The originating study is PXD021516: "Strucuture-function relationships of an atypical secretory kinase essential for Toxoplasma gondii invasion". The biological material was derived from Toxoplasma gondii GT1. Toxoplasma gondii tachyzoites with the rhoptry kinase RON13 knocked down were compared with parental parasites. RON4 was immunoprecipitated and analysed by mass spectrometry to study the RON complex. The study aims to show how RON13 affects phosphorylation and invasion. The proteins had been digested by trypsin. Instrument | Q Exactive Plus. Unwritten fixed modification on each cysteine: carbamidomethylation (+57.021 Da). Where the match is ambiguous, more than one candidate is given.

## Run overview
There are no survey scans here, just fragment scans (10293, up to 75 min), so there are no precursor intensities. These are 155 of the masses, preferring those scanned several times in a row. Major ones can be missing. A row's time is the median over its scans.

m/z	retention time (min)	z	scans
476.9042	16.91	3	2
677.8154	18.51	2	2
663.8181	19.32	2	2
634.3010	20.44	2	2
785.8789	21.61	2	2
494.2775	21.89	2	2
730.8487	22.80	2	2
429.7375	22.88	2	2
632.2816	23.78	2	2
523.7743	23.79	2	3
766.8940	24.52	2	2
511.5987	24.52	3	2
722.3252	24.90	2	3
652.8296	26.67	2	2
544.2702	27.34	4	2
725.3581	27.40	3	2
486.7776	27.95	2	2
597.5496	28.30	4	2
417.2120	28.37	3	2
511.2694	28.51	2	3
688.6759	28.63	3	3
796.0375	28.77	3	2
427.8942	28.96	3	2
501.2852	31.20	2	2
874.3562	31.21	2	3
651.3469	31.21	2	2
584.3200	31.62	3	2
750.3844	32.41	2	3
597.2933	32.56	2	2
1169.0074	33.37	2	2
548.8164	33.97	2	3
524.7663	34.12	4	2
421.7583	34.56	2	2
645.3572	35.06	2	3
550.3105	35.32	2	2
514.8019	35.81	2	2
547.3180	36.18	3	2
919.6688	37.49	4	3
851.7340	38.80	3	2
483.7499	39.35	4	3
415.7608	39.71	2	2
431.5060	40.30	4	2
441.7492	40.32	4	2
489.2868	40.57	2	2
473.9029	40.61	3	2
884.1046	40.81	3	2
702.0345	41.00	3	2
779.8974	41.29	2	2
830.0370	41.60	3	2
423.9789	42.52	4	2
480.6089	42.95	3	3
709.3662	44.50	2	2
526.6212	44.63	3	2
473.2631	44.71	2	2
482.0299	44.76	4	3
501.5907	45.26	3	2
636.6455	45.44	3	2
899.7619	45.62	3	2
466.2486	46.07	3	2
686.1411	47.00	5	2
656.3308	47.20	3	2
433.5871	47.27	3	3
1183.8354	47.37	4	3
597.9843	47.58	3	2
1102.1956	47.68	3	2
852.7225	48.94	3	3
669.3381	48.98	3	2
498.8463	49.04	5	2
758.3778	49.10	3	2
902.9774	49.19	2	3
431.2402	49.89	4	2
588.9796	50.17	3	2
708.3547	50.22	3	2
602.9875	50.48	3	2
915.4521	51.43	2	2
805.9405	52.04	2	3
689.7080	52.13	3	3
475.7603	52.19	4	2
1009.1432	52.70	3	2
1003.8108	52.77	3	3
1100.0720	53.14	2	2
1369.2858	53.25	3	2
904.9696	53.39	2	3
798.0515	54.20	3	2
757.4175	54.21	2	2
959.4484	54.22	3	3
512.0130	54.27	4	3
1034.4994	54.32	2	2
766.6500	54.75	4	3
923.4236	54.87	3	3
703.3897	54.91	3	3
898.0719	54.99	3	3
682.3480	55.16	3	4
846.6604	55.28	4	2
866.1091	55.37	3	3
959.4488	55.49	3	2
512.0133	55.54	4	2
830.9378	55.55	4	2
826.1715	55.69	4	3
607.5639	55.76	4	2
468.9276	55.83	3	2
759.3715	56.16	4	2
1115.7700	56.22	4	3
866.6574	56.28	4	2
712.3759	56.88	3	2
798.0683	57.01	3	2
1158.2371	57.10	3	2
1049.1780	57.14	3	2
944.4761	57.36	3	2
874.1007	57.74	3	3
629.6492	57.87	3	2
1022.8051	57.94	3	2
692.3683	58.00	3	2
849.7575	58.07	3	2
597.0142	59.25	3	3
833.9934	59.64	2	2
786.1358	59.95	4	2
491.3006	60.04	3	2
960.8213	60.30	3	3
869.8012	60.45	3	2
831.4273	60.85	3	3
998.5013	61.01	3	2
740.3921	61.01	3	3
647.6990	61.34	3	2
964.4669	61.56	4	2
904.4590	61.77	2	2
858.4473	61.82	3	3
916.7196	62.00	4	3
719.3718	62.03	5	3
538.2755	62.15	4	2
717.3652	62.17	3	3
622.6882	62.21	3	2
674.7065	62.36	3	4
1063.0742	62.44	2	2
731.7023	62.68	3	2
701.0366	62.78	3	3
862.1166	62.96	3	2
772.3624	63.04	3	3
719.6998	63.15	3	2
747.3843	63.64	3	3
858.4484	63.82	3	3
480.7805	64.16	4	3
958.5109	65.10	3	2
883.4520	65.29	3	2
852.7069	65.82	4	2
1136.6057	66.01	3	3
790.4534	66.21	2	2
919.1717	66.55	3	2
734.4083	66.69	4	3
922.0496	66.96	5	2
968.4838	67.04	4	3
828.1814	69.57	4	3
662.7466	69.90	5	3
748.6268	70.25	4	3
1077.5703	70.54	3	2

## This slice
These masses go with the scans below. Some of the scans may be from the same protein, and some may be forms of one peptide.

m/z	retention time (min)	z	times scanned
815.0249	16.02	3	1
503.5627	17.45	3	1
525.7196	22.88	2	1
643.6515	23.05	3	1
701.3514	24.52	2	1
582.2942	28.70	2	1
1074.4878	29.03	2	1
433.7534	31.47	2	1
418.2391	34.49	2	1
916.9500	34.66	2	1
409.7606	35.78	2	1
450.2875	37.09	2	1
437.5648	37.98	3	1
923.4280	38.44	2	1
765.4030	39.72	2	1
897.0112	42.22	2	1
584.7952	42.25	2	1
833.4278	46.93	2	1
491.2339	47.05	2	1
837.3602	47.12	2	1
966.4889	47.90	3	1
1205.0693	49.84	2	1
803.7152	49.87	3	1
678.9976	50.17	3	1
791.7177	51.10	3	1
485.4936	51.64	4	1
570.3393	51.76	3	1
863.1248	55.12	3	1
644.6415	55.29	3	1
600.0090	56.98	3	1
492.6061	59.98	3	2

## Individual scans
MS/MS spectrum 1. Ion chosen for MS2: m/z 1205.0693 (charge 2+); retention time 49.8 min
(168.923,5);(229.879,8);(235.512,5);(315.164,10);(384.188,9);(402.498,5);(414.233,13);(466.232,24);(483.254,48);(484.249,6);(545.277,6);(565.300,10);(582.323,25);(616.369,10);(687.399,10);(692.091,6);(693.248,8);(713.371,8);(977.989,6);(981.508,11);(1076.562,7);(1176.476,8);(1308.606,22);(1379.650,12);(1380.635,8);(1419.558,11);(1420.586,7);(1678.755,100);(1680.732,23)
Assigned peaks:
1678.755: y15
1308.606: y11
414.233: b5
1379.650: y12
981.508: y8
315.164: b4
687.399: y6
616.369: y5
693.248: int. PDDYMA
713.371: b8-H2O
545.277: b6
Ranked matches: {"GTGVVMSVPSDAPDDYMALQDIK": 0.90}
Source protein: leucine--tRNA ligase (TGGT1_292080, S7UPR1)

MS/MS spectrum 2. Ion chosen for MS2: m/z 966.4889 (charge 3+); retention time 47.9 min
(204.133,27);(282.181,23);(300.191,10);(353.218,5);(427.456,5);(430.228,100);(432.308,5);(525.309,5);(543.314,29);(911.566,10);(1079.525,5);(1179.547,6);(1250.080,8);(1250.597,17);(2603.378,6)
Assigned peaks:
430.228: y4
543.314: y5
204.133: y2
282.181: b3-H2O
300.191: b3
911.566: b9
1079.525: y9
Ranked matches: {"VSLVAATLRPETMYGQTNCYVLPEGK": 0.90}
Source protein: leucine--tRNA ligase (TGGT1_292080, S7UPR1)

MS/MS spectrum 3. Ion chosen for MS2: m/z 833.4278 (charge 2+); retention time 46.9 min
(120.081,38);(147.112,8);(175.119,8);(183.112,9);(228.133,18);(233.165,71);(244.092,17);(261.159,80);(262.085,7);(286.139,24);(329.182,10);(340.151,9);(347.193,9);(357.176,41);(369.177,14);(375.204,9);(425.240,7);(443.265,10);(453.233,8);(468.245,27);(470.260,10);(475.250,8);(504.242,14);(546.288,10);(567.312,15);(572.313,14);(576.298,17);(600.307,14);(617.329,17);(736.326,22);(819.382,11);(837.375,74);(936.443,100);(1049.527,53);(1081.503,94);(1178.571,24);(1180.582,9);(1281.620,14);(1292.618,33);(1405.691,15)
Assigned peaks:
936.443: y8
261.159: b2
837.375: y7
233.165: a2
1049.527: y9
357.176: int. LNE
120.081: F immonium
1292.618: y11
1178.571: y10
736.326: y6
228.133: int. LN
244.092: int. NE
617.329: b5
576.298: y5
1405.691: y12
504.242: int. FLNE
600.307: b5-NH3
329.182: y3-H2O
470.260: int. LNEI
375.204: int. FLN
347.193: y3
475.250: y4
147.112: y1
262.085: int. TC
Ranked matches: {"LFLNEIVTCTQEAK": 0.99}
Source protein: leucine--tRNA ligase (TGGT1_292080, S7UPR1)

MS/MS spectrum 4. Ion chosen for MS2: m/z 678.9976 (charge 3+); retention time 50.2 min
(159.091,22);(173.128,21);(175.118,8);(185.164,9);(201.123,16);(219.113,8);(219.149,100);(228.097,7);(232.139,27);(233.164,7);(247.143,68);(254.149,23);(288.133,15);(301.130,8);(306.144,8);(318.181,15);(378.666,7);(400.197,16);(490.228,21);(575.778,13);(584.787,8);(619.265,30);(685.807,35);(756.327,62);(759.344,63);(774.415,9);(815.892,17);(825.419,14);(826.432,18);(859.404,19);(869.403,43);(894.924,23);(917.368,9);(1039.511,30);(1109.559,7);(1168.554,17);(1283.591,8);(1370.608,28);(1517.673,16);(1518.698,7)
Assigned peaks:
219.149: a2
247.143: b2
759.344: y13^2+
756.327: y6
869.403: y7
685.807: y12^2+
619.265: y5
1039.511: y9
1370.608: y12
232.139: y2
894.924: y16^2+
173.128: int. SL-CO
490.228: y4
859.404: y15^2+
1168.554: y10
815.892: y14^2+
1517.673: y13
201.123: int. SL
288.133: int. FAS-H2O
318.181: b3
575.778: y10-H2O^2+
301.130: y5-H2O^2+
175.118: y1
584.787: y10^2+
219.113: int. FA
1283.591: y11
306.144: int. FAS
378.666: y6^2+
Ranked matches: {"VFASLFSDEGLLHEEEGR": 0.99}
Source protein: HEAT repeat-containing protein (TGGT1_231600, A0A125YHR1)
Likely co-fragmented peptide: YHVPTNLVYTAGWDGIVK, charge 3, m/z 678.36; its peaks: b3 400.197, y7 774.415, b7 825.419, y10 1109.559

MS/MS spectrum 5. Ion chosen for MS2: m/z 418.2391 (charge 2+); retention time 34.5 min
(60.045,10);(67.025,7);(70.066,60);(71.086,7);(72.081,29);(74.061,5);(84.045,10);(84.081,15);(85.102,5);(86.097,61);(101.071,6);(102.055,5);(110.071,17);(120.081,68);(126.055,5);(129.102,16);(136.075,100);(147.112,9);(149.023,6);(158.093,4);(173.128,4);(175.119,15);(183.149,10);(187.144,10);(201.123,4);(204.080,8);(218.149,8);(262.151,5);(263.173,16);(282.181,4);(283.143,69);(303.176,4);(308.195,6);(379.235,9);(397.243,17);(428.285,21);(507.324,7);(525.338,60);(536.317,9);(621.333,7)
Assigned peaks:
136.075: Y immonium
283.143: a2
120.081: F immonium
86.097: L/I immonium
525.338: y5
70.066: P immonium
428.285: y4
263.173: y5^2+
129.102: y1-H2O
84.081: K-NH3 immonium
147.112: y1
379.235: int. PPLA
218.149: y2
308.195: int. PPL
201.123: y2-NH3
282.181: int. PLA
Ranked matches: {"YFPPLAK": 0.95}
Source protein: leucine--tRNA ligase (TGGT1_292080, S7UPR1)

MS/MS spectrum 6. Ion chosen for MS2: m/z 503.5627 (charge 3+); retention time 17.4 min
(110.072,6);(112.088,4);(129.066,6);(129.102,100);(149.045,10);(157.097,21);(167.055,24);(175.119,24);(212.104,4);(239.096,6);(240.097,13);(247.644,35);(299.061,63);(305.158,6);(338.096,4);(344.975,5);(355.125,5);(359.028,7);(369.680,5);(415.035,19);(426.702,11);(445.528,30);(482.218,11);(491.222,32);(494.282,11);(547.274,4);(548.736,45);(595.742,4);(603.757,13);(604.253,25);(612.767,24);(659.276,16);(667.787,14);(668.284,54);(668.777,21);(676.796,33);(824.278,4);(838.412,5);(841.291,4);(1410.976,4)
Assigned peaks:
129.102: a2
668.284: y10-NH3^2+
548.736: y8^2+
247.644: y3^2+
676.796: y10^2+
491.222: y7^2+
604.253: y9-NH3^2+
612.767: y9^2+
175.119: y1
157.097: b2
659.276: b11-NH3^2+
667.787: b11^2+
603.757: y9-H2O^2+
482.218: y7-H2O^2+
494.282: y3
426.702: y6^2+
305.158: y4^2+
369.680: y5^2+
112.088: R-NH3 immonium
Ranked matches: {"GVQQDENEDYRR": 0.99}
Source protein: HEAT repeat-containing protein (TGGT1_231600, A0A125YHR1)

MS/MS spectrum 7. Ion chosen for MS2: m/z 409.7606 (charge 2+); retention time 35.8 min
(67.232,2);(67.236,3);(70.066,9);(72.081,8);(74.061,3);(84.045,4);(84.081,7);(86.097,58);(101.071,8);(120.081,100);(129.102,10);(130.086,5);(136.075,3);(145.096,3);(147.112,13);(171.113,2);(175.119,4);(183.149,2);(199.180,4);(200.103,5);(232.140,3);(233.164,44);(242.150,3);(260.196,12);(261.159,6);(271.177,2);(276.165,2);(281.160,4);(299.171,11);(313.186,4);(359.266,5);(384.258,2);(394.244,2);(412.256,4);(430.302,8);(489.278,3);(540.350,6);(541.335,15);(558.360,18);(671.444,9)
Assigned peaks:
120.081: F immonium
86.097: L/I immonium
233.164: a2
558.360: y5
541.335: y5-NH3
147.112: y1
260.196: y2
299.171: int. QAV
129.102: y1-H2O
671.444: y6
72.081: V immonium
430.302: y4
101.071: Q immonium
84.081: K-NH3 immonium
261.159: b2
130.086: y1-NH3
359.266: y3
200.103: int. QA
412.256: int. LQAV
84.045: Q-NH3 immonium
313.186: int. LQA
242.150: int. LQ
171.113: int. AV
Ranked matches: {"FLQAVLK": 0.99}
Source protein: HEAT repeat-containing protein (TGGT1_231600, A0A125YHR1)

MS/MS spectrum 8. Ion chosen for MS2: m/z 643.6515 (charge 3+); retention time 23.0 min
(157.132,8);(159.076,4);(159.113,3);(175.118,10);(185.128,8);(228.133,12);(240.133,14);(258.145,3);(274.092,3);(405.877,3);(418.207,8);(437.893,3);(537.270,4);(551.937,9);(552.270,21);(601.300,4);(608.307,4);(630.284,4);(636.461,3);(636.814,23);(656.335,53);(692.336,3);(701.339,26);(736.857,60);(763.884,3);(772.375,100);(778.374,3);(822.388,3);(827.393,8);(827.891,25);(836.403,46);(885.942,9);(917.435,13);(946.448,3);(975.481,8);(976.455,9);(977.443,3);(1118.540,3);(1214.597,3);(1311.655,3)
Assigned peaks:
772.375: y15^2+
736.857: y14^2+
836.403: y16^2+
701.339: y13^2+
827.891: y16-NH3^2+
636.814: y12^2+
240.133: b3-H2O
917.435: y9
228.133: int. VQ
175.118: y1
885.942: y17^2+
418.207: y4
827.393: y16-H2O^2+
601.300: y11^2+
537.270: y10^2+
159.076: b2
692.336: y13-H2O^2+
258.145: b3
Ranked matches: {"ASVQAAEAQRPSSVEGGER": 0.99}
Source protein: Sec16 Sec23-binding domain-containing protein (TGGT1_294730, S7UIX0)

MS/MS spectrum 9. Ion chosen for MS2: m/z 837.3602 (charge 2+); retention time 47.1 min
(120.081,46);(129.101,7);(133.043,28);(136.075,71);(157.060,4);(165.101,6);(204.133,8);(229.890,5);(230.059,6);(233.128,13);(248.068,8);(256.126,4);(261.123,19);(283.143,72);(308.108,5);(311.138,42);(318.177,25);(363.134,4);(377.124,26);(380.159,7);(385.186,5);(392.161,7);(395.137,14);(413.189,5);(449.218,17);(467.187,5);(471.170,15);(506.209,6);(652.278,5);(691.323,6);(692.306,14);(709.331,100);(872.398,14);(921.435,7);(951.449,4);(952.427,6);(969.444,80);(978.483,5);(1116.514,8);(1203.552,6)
Assigned peaks:
709.331: y6
969.444: y8
283.143: a2
136.075: Y immonium
120.081: F immonium
311.138: b2
133.043: C(cam) immonium
377.124: int. FCS-H2O
318.177: y3
261.123: int. PY
449.218: y4
471.170: b3
692.306: y6-NH3
395.137: int. FCS
872.398: y7
233.128: int. PY-CO
248.068: int. CS
1116.514: y9
204.133: y2
129.101: y1-H2O
392.161: int. PYM
506.209: int. PYMN
230.059: int. CS-H2O
952.427: y8-NH3
1203.552: y10
308.108: int. FC
652.278: int. PYPYM
Ranked matches: {"YFCSFPYPYMNGK": 0.99}
Source protein: leucine--tRNA ligase (TGGT1_292080, S7UPR1)

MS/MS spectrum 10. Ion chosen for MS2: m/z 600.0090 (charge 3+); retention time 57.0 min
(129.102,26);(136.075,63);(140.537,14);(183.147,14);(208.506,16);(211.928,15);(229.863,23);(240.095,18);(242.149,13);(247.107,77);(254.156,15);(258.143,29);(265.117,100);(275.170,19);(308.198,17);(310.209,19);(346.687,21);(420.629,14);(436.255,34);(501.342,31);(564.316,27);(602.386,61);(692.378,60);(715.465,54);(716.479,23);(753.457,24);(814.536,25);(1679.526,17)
Assigned peaks:
265.117: a2
136.075: Y immonium
602.386: y5
715.465: y6
436.255: int. PPLQ
501.342: y4
258.143: y2-NH3
564.316: int. PPLQQ
129.102: y1-H2O
814.536: y7
753.457: y13^2+
275.170: y2
308.198: int. PPL
242.149: int. LQ
Ranked matches: {"EYPPLQQQVLTLLQK": 0.90}
Source protein: leucine--tRNA ligase (TGGT1_292080, S7UPR1)

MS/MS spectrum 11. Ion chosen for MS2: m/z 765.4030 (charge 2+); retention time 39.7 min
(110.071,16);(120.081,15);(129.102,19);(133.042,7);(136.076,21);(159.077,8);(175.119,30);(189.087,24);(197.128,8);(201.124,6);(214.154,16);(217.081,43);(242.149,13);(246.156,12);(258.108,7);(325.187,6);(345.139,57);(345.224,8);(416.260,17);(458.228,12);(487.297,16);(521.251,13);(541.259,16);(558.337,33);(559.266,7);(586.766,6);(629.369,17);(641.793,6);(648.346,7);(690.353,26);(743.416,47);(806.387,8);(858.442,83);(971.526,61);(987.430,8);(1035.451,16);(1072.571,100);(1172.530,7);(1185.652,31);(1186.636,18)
Assigned peaks:
1072.571: y11
858.442: y9
971.526: y10
345.139: b3
743.416: y8
217.081: b2
558.337: y6
1185.652: y12
175.119: y1
189.087: a2
629.369: y7
416.260: y4
214.154: int. QL-CO
541.259: b5-H2O
487.297: y5
242.149: int. QL
246.156: y2
458.228: b4
345.224: y3
559.266: b5
258.108: int. EQ
Ranked matches: {"SEQLTLDNAAAAVAR": 0.99}
Source protein: HEAT repeat-containing protein (TGGT1_231600, A0A125YHR1)

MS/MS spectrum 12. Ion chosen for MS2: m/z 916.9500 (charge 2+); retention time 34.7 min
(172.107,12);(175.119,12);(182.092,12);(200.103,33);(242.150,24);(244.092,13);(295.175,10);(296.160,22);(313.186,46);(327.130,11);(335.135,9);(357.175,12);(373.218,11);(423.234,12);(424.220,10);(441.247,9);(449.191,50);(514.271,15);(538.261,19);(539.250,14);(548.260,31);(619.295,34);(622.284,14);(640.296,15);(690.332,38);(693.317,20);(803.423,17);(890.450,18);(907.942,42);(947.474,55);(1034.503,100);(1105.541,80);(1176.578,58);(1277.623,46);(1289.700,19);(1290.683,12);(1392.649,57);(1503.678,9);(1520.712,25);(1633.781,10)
Assigned peaks:
1034.503: y10
1105.541: y11
1176.578: y12
1392.649: y14
947.474: y9
449.191: y3
1277.623: y13
313.186: b3
907.942: p-H2O^2+
690.332: y6
619.295: y5
200.103: b2
548.260: y4
1520.712: y15
242.150: int. LQ
296.160: b3-NH3
538.261: b5-H2O
890.450: y8
803.423: y7
640.296: b6-NH3
539.250: b5-NH3
244.092: int. QD
172.107: a2
357.175: int. LQD
423.234: b4-H2O
182.092: b2-H2O
175.119: y1
295.175: b3-H2O
424.220: b4-NH3
1633.781: y16
441.247: b4
1503.678: y15-NH3
Ranked matches: {"QALQDTAASGSLAAVCNR": 0.99}
Source protein: HEAT repeat-containing protein (TGGT1_231600, A0A125YHR1)

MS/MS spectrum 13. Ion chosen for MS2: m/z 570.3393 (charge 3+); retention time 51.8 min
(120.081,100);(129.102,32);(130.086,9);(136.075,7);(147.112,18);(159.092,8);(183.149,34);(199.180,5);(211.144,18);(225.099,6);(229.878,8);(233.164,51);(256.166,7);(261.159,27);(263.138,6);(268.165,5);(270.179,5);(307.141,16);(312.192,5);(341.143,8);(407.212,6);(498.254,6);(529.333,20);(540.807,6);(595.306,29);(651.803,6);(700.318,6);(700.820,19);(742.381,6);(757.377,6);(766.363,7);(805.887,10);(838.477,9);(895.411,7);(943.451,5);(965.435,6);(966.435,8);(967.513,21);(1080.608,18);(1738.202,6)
Assigned peaks:
120.081: F immonium
233.164: a2
183.149: int. PL-CO
129.102: y1-H2O
261.159: b2
967.513: y9
529.333: y5
1080.608: y10
147.112: y1
211.144: int. PL
838.477: y8
130.086: y1-NH3
256.166: y5-H2O^2+
540.807: y10^2+
270.179: int. LVG
312.192: int. PLT
Ranked matches: {"FLVGVILETAHPLTAK": 0.90}
Source protein: HEAT repeat-containing protein (TGGT1_231600, A0A125YHR1)

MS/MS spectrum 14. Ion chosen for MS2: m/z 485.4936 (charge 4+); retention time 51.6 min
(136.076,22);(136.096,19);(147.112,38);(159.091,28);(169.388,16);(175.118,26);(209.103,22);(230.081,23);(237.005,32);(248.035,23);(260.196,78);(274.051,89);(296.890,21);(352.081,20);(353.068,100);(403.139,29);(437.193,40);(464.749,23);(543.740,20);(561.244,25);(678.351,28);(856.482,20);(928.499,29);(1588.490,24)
Assigned peaks:
260.196: y2
437.193: b4
147.112: y1
928.499: y8
678.351: y6
464.749: y8^2+
Ranked matches: {"NAHNVEQAFHIMASEIK": 0.90}
Source protein: Putative small GTP binding protein rab1a (TGGT1_214770, S7W5S1)

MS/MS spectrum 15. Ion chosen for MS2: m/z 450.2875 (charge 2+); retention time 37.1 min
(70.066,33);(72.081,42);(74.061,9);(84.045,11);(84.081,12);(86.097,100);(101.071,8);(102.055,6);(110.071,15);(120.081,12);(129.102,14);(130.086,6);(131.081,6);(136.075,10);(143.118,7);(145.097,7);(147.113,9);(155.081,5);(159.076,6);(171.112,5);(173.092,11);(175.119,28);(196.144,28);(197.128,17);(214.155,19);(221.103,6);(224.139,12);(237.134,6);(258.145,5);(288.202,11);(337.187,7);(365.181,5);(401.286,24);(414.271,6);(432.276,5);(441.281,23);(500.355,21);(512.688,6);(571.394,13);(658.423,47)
Assigned peaks:
86.097: L/I immonium
658.423: y6
72.081: V immonium
175.119: y1
401.286: y3
441.281: p-H2O^2+
500.355: y4
214.155: a2
571.394: y5
224.139: b2-H2O
288.202: y2
84.045: Q-NH3 immonium
101.071: a1
143.118: int. AV-CO
131.081: int. SA-CO
159.076: int. SA
258.145: int. SAV
171.112: int. AV
Ranked matches: {"QLSAVLLR": 0.99}
Source protein: HEAT repeat-containing protein (TGGT1_231600, A0A125YHR1)

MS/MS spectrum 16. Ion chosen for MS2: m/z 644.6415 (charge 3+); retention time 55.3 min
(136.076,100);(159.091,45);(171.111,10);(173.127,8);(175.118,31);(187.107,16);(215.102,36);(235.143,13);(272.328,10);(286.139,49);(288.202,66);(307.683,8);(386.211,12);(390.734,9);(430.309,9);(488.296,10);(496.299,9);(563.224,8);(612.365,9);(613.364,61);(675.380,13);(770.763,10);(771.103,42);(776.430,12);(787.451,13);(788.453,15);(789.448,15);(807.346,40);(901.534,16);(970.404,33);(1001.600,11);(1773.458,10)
Assigned peaks:
136.076: Y immonium
288.202: y2
613.364: y5
159.091: W immonium
807.346: b6
970.404: b7
175.118: y1
776.430: y6
Ranked matches: {"MRNEFEYWYPLDLR": 0.90}
Source protein: leucine--tRNA ligase (TGGT1_292080, S7UPR1)

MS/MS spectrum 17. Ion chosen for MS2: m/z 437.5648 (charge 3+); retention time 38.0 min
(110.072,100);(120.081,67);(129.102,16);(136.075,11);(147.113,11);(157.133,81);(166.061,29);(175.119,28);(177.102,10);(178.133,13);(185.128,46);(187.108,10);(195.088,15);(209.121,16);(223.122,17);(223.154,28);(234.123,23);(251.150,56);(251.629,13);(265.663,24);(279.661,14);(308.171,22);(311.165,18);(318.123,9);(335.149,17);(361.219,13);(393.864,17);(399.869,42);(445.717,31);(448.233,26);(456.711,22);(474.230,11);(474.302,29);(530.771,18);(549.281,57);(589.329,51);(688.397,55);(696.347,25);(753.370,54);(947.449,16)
Assigned peaks:
110.072: H immonium
120.081: F immonium
549.281: y4
251.150: b2
753.370: y6
399.869: y10^3+
445.717: y7^2+
223.154: a2
175.119: y1
448.233: y3
696.347: y5
308.171: b6^2+
530.771: y9^2+
335.149: y2
947.449: y8
195.088: int. GH
279.661: b5^2+
474.230: y8^2+
318.123: y2-NH3
Ranked matches: {"LHLGHGFTLCR": 0.99}
Source protein: leucine--tRNA ligase (TGGT1_292080, S7UPR1)
Likely co-fragmented peptide: ALVDLVSR, charge 2, m/z 436.76; its peaks: b2 185.128, y3 361.219, y4 474.302, y5 589.329, y6 688.397

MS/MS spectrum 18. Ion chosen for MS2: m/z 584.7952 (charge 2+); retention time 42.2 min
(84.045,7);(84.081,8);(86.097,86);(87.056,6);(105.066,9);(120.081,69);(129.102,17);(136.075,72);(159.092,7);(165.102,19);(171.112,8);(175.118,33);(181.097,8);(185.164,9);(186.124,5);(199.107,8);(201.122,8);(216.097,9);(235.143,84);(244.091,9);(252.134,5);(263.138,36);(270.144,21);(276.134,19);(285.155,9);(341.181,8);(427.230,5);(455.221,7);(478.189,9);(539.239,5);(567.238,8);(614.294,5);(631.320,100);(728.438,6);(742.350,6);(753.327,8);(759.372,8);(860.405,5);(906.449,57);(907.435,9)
Assigned peaks:
631.320: y5
86.097: L/I immonium
235.143: a2
136.075: Y immonium
120.081: F immonium
906.449: y7
263.138: b2
175.118: y1
276.134: int. FQ
759.372: y6
84.045: Q-NH3 immonium
742.350: y6-NH3
614.294: y5-NH3
Ranked matches: {"YVFQPMLDR": 0.98}
Source protein: HEAT repeat-containing protein (TGGT1_231600, A0A125YHR1)

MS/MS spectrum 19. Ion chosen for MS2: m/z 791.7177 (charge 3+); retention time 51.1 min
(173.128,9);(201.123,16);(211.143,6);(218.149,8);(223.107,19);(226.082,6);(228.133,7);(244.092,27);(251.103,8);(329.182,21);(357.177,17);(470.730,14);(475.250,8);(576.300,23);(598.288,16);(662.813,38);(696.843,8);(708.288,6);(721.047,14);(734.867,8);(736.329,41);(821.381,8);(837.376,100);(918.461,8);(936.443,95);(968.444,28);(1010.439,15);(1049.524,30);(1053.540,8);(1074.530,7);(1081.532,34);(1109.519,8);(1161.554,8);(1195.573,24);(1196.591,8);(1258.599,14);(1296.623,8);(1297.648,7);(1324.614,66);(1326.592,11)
Relative to scan 3, this peptide measures about 707.29 Da heavier. The peaks in common include that scan's y4, y5, y6, y7, y8 and y9. Shifted by that mass: that scan's b2 to 968.444 (b8 here), b5 to 1324.614 (b11 here).
Assigned peaks:
837.376: y7
936.443: y8
1324.614: b11
736.329: y6
662.813: b11^2+
1081.532: b9
1049.524: y9
968.444: b8
244.092: int. NE
1195.573: b10
576.300: y5
329.182: y3-H2O
223.107: a2
357.177: int. LNE
201.123: y2-NH3
598.288: b10^2+
218.149: y2
821.381: b7
251.103: b2
1296.623: a11
475.250: y4
1161.554: y10-NH3
1053.540: a9
228.133: int. LN
226.082: int. NE-H2O
708.288: b6
Ranked matches: {"YSDADRLFLNEIVTCTQEAK": 0.99}
Source protein: leucine--tRNA ligase (TGGT1_292080, S7UPR1)

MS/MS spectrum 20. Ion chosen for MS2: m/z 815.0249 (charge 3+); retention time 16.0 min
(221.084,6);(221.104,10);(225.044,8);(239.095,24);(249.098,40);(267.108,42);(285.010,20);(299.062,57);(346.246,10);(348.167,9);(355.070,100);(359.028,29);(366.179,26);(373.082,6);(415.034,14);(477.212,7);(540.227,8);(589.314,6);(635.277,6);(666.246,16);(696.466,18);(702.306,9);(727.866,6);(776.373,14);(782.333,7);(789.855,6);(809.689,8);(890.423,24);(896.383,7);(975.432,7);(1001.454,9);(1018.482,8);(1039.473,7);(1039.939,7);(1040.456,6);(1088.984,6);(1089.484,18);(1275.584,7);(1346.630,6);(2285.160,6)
Assigned peaks:
267.108: b2
249.098: b2-H2O
366.179: b3
890.423: y8
776.373: y7
346.246: y3
1001.454: y9-NH3
348.167: b3-H2O
540.227: b10-H2O^2+
1018.482: y9
477.212: b4-H2O
1275.584: y11
782.333: b7
896.383: b8
1088.984: y20^2+
635.277: b6-H2O
1346.630: y12
Ranked matches: {"EHVESAENNSAEQQNGEEDAKK": 0.90}
Source protein: leucine--tRNA ligase (TGGT1_292080, S7UPR1)

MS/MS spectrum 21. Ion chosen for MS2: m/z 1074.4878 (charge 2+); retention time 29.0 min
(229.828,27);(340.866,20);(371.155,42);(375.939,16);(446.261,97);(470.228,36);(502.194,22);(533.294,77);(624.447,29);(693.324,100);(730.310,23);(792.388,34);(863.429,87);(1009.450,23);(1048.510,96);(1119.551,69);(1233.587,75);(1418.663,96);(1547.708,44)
Assigned peaks:
693.324: y6
446.261: y4
1418.663: y14
1048.510: y10
863.429: y8
533.294: y5
1233.587: y12
1119.551: y11
1547.708: y15
371.155: int. PTGD
470.228: int. PTGDV
792.388: y7
730.310: b7
502.194: b5
Ranked matches: {"MPTGDVEGQNAGQAVCSPTTK": 0.99}
Source protein: HEAT repeat-containing protein (TGGT1_231600, A0A125YHR1)

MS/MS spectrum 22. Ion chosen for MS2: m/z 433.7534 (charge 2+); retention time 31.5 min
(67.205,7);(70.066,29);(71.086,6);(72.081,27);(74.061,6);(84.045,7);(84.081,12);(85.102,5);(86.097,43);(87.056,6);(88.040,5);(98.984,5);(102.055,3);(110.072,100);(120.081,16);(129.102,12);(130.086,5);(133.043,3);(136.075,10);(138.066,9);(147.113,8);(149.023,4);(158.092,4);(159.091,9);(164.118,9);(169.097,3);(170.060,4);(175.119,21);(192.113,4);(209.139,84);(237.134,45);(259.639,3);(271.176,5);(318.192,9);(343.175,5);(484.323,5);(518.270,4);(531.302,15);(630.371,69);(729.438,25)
Assigned peaks:
110.072: H immonium
209.139: a2
630.371: y5
237.134: b2
86.097: L/I immonium
72.081: V immonium
729.438: y6
175.119: y1
531.302: y4
318.192: b3-H2O
159.091: W immonium
271.176: y2-NH3
343.175: int. VGW
158.092: y1-NH3
Ranked matches: {"HVVGWLR": 0.99}
Source protein: leucine--tRNA ligase (TGGT1_292080, S7UPR1)

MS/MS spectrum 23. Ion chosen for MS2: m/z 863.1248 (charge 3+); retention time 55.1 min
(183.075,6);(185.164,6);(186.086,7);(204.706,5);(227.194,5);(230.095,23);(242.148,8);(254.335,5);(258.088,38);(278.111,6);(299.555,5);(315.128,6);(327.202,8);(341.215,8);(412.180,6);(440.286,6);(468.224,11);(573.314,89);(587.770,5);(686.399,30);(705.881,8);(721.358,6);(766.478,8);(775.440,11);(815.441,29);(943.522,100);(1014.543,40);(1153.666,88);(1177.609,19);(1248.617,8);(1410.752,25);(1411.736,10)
Assigned peaks:
573.314: y5
1014.543: y9
686.399: y6
815.441: y7
1410.752: b16
1177.609: y10
327.202: int. VGGL
766.478: b9
1248.617: y11
242.148: b3
341.215: b4
186.086: int. QG
440.286: b5
Ranked matches: {"AIGVVGGLVQGTSEAAYAQELPGLMR": 0.90}
Source protein: HEAT repeat-containing protein (TGGT1_231600, A0A125YHR1)

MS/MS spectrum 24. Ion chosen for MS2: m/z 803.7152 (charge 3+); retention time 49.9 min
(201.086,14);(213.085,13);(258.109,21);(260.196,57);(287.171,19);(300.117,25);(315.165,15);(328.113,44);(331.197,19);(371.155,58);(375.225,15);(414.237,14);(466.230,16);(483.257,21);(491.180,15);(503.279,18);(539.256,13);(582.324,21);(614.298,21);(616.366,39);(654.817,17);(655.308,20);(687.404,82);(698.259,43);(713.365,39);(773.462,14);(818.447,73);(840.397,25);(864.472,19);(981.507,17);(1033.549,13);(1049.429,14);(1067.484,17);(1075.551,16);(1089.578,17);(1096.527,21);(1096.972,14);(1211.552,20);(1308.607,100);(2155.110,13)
Same neutral mass as scan 1, in a different charge state and at about the same time. Shared peaks include scan 1's b4, b5, y5, y6, y8 and y11.
Assigned peaks:
1308.607: y11
687.404: y6
818.447: y7
371.155: int. PSDA
260.196: y2
328.113: int. PDD
616.366: y5
713.365: b8-H2O
300.117: int. PSD
1096.527: y9
614.298: b7-H2O
1211.552: y10
287.171: a4
503.279: y4
981.507: y8
654.817: y11^2+
375.225: y3
315.165: b4
491.180: int. PDDY
414.237: b5
213.085: int. PD
Ranked matches: {"GTGVVMSVPSDAPDDYMALQDIK": 0.99}
Source protein: leucine--tRNA ligase (TGGT1_292080, S7UPR1)

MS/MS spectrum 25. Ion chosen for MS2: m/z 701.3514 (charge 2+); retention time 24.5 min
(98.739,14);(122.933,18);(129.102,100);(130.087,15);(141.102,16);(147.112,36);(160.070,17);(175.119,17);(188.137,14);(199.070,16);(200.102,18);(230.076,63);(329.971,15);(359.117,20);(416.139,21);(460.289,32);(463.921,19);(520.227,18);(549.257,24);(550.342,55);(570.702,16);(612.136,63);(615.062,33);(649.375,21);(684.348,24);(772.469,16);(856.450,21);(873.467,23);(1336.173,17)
Assigned peaks:
129.102: y1-H2O
230.076: b2
147.112: y1
460.289: y4
873.467: y8
416.139: b4
856.450: y8-NH3
359.117: b3
130.087: y1-NH3
Ranked matches: {"NDEGINALDKNAK": 0.99}
Source protein: leucine--tRNA ligase (TGGT1_292080, S7UPR1)

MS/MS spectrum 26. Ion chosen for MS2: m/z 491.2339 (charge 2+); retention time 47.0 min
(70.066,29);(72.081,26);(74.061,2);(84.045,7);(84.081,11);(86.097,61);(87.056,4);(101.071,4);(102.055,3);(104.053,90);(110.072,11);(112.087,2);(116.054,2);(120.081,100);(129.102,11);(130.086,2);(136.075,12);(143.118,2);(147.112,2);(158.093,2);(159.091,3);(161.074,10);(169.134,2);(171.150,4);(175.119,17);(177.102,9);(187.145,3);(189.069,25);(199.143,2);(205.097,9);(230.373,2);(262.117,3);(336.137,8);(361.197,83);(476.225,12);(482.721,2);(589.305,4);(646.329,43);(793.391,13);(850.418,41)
Assigned peaks:
120.081: F immonium
104.053: M immonium
361.197: y2
86.097: L/I immonium
646.329: y5
850.418: y7
189.069: b2
175.119: y1
793.391: y6
476.225: y3
161.074: a2
177.102: int. GF-CO
205.097: int. GF
336.137: b3
589.305: y4
262.117: int. GFG
159.091: W immonium
482.721: p-NH3^2+
112.087: R-NH3 immonium
158.093: y1-NH3
Ranked matches: {"MGFGIDWR": 0.99}
Source protein: leucine--tRNA ligase (TGGT1_292080, S7UPR1)

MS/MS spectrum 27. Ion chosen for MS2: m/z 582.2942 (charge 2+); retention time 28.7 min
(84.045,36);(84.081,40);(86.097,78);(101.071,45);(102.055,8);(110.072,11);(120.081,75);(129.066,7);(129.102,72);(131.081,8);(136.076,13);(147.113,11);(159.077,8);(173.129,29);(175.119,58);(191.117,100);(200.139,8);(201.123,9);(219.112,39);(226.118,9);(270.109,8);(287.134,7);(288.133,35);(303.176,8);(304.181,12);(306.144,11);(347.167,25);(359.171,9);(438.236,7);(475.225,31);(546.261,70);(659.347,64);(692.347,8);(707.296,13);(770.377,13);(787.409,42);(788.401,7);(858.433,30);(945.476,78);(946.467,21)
Assigned peaks:
191.117: a2
86.097: L/I immonium
945.476: y9
120.081: F immonium
546.261: y5
659.347: y6
175.119: y1
101.071: Q immonium
787.409: y7
219.112: b2
84.045: Q-NH3 immonium
288.133: b3-H2O
475.225: y4
858.433: y8
347.167: y3
770.377: y7-NH3
306.144: b3
359.171: b4-H2O
131.081: int. SA-CO
159.077: int. SA
287.134: int. SAQ
Ranked matches: {"AFSAQLAQGDR": 0.99}
Source protein: Sec16 Sec23-binding domain-containing protein (TGGT1_294730, S7UIX0)

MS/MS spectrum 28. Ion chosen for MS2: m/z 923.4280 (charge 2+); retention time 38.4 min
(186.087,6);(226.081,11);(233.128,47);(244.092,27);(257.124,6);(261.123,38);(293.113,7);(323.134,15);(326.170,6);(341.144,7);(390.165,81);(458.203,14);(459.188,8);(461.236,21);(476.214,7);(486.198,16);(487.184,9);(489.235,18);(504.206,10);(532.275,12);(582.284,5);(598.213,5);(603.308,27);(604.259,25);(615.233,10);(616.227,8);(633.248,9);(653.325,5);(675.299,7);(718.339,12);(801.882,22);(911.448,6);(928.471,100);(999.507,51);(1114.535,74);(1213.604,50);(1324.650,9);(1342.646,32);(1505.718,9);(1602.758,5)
Assigned peaks:
928.471: y9
390.165: int. PYE
1114.535: y11
999.507: y10
1213.604: y12
233.128: int. PY-CO
261.123: int. PY
1342.646: y13
244.092: b2
603.308: y6
604.259: int. PYEVD
801.882: y15^2+
461.236: y4
489.235: int. PYEV
486.198: b4-H2O
323.134: b3-H2O
718.339: y7
532.275: y5
226.081: b2-H2O
504.206: b4
615.233: b5-H2O
1505.718: y14
633.248: b5
487.184: b4-NH3
616.227: b5-NH3
675.299: int. PYEVDA
476.214: a4
341.144: b3
293.113: int. YE
186.087: int. AN
257.124: int. AAN
911.448: y9-NH3
326.170: int. PLD
1602.758: y15
582.284: int. PLDAAN
Ranked matches: {"ENPYEVDAPLDAANAEK": 0.99}
Source protein: leucine--tRNA ligase (TGGT1_292080, S7UPR1)

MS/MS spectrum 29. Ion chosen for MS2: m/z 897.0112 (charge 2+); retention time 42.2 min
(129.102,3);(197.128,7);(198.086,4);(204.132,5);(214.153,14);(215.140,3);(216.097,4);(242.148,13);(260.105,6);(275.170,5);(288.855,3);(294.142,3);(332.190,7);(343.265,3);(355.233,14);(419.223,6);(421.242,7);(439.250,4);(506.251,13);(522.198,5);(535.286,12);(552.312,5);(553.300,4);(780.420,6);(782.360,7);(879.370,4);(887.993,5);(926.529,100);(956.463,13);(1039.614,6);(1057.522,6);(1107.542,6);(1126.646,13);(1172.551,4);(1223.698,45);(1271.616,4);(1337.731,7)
Assigned peaks:
926.529: y9
1223.698: y12
355.233: b3
214.153: a2
1126.646: y11
242.148: b2
1337.731: y13
197.128: int. LT-H2O
1039.614: y10
552.312: b5-H2O
216.097: int. TN
198.086: int. TN-H2O
553.300: b5-NH3
439.250: b4-NH3
215.140: int. LT
129.102: y1-H2O
Ranked matches: {"QLLTNPSLPPSTLQGVK": 0.90}
Source protein: HEAT repeat-containing protein (TGGT1_231600, A0A125YHR1)

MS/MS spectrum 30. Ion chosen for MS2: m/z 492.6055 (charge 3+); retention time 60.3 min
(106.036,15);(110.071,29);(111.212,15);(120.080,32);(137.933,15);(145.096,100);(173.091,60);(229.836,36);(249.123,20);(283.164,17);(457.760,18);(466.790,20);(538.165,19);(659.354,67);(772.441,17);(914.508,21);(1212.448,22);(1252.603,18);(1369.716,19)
Assigned peaks:
145.096: a2
659.354: y5
173.091: b2
120.080: F immonium
110.071: H immonium
914.508: y8
457.760: y8^2+
772.441: y6
Ranked matches: {"TAEFLAALHSIFR": 0.90}
Source protein: HEAT repeat-containing protein (TGGT1_231600, A0A125YHR1)

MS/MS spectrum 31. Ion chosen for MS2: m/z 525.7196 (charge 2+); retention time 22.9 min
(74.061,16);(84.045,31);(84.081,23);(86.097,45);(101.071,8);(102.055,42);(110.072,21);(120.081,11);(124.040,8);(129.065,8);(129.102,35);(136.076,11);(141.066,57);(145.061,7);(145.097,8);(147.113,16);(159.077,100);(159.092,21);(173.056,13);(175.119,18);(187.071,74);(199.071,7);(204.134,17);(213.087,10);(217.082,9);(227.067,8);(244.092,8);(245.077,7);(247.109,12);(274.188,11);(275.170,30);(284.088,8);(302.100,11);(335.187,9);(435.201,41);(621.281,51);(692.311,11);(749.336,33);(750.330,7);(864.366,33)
Assigned peaks:
159.077: a2
187.071: b2
621.281: y5
102.055: E immonium
435.201: y4
129.102: y1-H2O
749.336: y7
864.366: y8
84.045: E-H2O immonium
275.170: y3
84.081: K-NH3 immonium
159.092: W immonium
204.134: y2
147.113: y1
173.056: int. DG
692.311: y6
302.100: b3
217.082: int. ED-CO
284.088: b3-H2O
101.071: int. GA-CO
244.092: int. DGA
227.067: int. ED-H2O
129.065: int. GA
245.077: int. ED
145.061: int. DG-CO
Ranked matches: {"GEDGAWCAGK": 0.99}
Source protein: leucine--tRNA ligase (TGGT1_292080, S7UPR1)

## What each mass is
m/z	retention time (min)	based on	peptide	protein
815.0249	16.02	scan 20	EHVESAENNSAEQQNGEEDAKK	leucine--tRNA ligase (S7UPR1)
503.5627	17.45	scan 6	GVQQDENEDYRR	HEAT repeat-containing protein (A0A125YHR1)
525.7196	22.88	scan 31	GEDGAWCAGK	leucine--tRNA ligase (S7UPR1)
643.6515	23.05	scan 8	ASVQAAEAQRPSSVEGGER	Sec16 Sec23-binding domain-containing protein (S7UIX0)
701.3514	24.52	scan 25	NDEGINALDKNAK	leucine--tRNA ligase (S7UPR1)
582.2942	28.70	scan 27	AFSAQLAQGDR	Sec16 Sec23-binding domain-containing protein (S7UIX0)
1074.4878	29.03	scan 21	MPTGDVEGQNAGQAVCSPTTK	HEAT repeat-containing protein (A0A125YHR1)
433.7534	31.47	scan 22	HVVGWLR	leucine--tRNA ligase (S7UPR1)
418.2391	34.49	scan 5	YFPPLAK	leucine--tRNA ligase (S7UPR1)
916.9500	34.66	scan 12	QALQDTAASGSLAAVCNR	HEAT repeat-containing protein (A0A125YHR1)
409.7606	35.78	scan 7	FLQAVLK	HEAT repeat-containing protein (A0A125YHR1)
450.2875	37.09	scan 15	QLSAVLLR	HEAT repeat-containing protein (A0A125YHR1)
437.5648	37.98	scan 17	LHLGHGFTLCR	leucine--tRNA ligase (S7UPR1)
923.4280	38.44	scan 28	ENPYEVDAPLDAANAEK	leucine--tRNA ligase (S7UPR1)
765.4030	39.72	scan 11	SEQLTLDNAAAAVAR	HEAT repeat-containing protein (A0A125YHR1)
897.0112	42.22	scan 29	QLLTNPSLPPSTLQGVK	HEAT repeat-containing protein (A0A125YHR1)
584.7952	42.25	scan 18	YVFQPMLDR	HEAT repeat-containing protein (A0A125YHR1)
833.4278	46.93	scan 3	LFLNEIVTCTQEAK	leucine--tRNA ligase (S7UPR1)
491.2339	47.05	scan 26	MGFGIDWR	leucine--tRNA ligase (S7UPR1)
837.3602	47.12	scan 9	YFCSFPYPYMNGK	leucine--tRNA ligase (S7UPR1)
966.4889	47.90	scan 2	VSLVAATLRPETMYGQTNCYVLPEGK	leucine--tRNA ligase (S7UPR1)
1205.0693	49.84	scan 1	GTGVVMSVPSDAPDDYMALQDIK	leucine--tRNA ligase (S7UPR1)
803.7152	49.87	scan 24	GTGVVMSVPSDAPDDYMALQDIK	leucine--tRNA ligase (S7UPR1)
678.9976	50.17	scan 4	VFASLFSDEGLLHEEEGR	HEAT repeat-containing protein (A0A125YHR1)
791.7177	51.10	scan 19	YSDADRLFLNEIVTCTQEAK	leucine--tRNA ligase (S7UPR1)
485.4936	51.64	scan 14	NAHNVEQAFHIMASEIK	Putative small GTP binding protein rab1a (S7W5S1)
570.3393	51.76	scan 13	FLVGVILETAHPLTAK	HEAT repeat-containing protein (A0A125YHR1)
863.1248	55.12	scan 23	AIGVVGGLVQGTSEAAYAQELPGLMR	HEAT repeat-containing protein (A0A125YHR1)
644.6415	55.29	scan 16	MRNEFEYWYPLDLR	leucine--tRNA ligase (S7UPR1)
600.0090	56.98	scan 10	EYPPLQQQVLTLLQK	leucine--tRNA ligase (S7UPR1)
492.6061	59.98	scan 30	TAEFLAALHSIFR	HEAT repeat-containing protein (A0A125YHR1)

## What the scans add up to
- Scans 1, 2, 3, 5, 9, 10, 16, 17, 19, 20, 22, 24, 25, 26, 28 and 31: 15 peptides of leucine--tRNA ligase (TGGT1_292080, S7UPR1). These scans cover residues 130-146, 149-172, 228-249, 290-296, 302-309, 409-434, 553-575, 734-740, 834-847, 965-984, 1129-1143, 1149-1158 and 1166-1178 of its 1261 residues.
- Scans 4, 6, 7, 11, 12, 13, 15, 18, 21, 23, 29 and 30: 12 peptides of HEAT repeat-containing protein (TGGT1_231600, A0A125YHR1). These scans cover residues 71-78, 370-378, 561-581, 584-609, 661-678, 900-917, 971-989, 1012-1024, 1032-1046, 1105-1120 and 1136-1152 of its 1169 residues.
- Scans 8 and 27: 2 peptides of Sec16 Sec23-binding domain-containing protein (TGGT1_294730, S7UIX0). These scans cover residues 1364-1382 and 1437-1447 of its 2142 residues.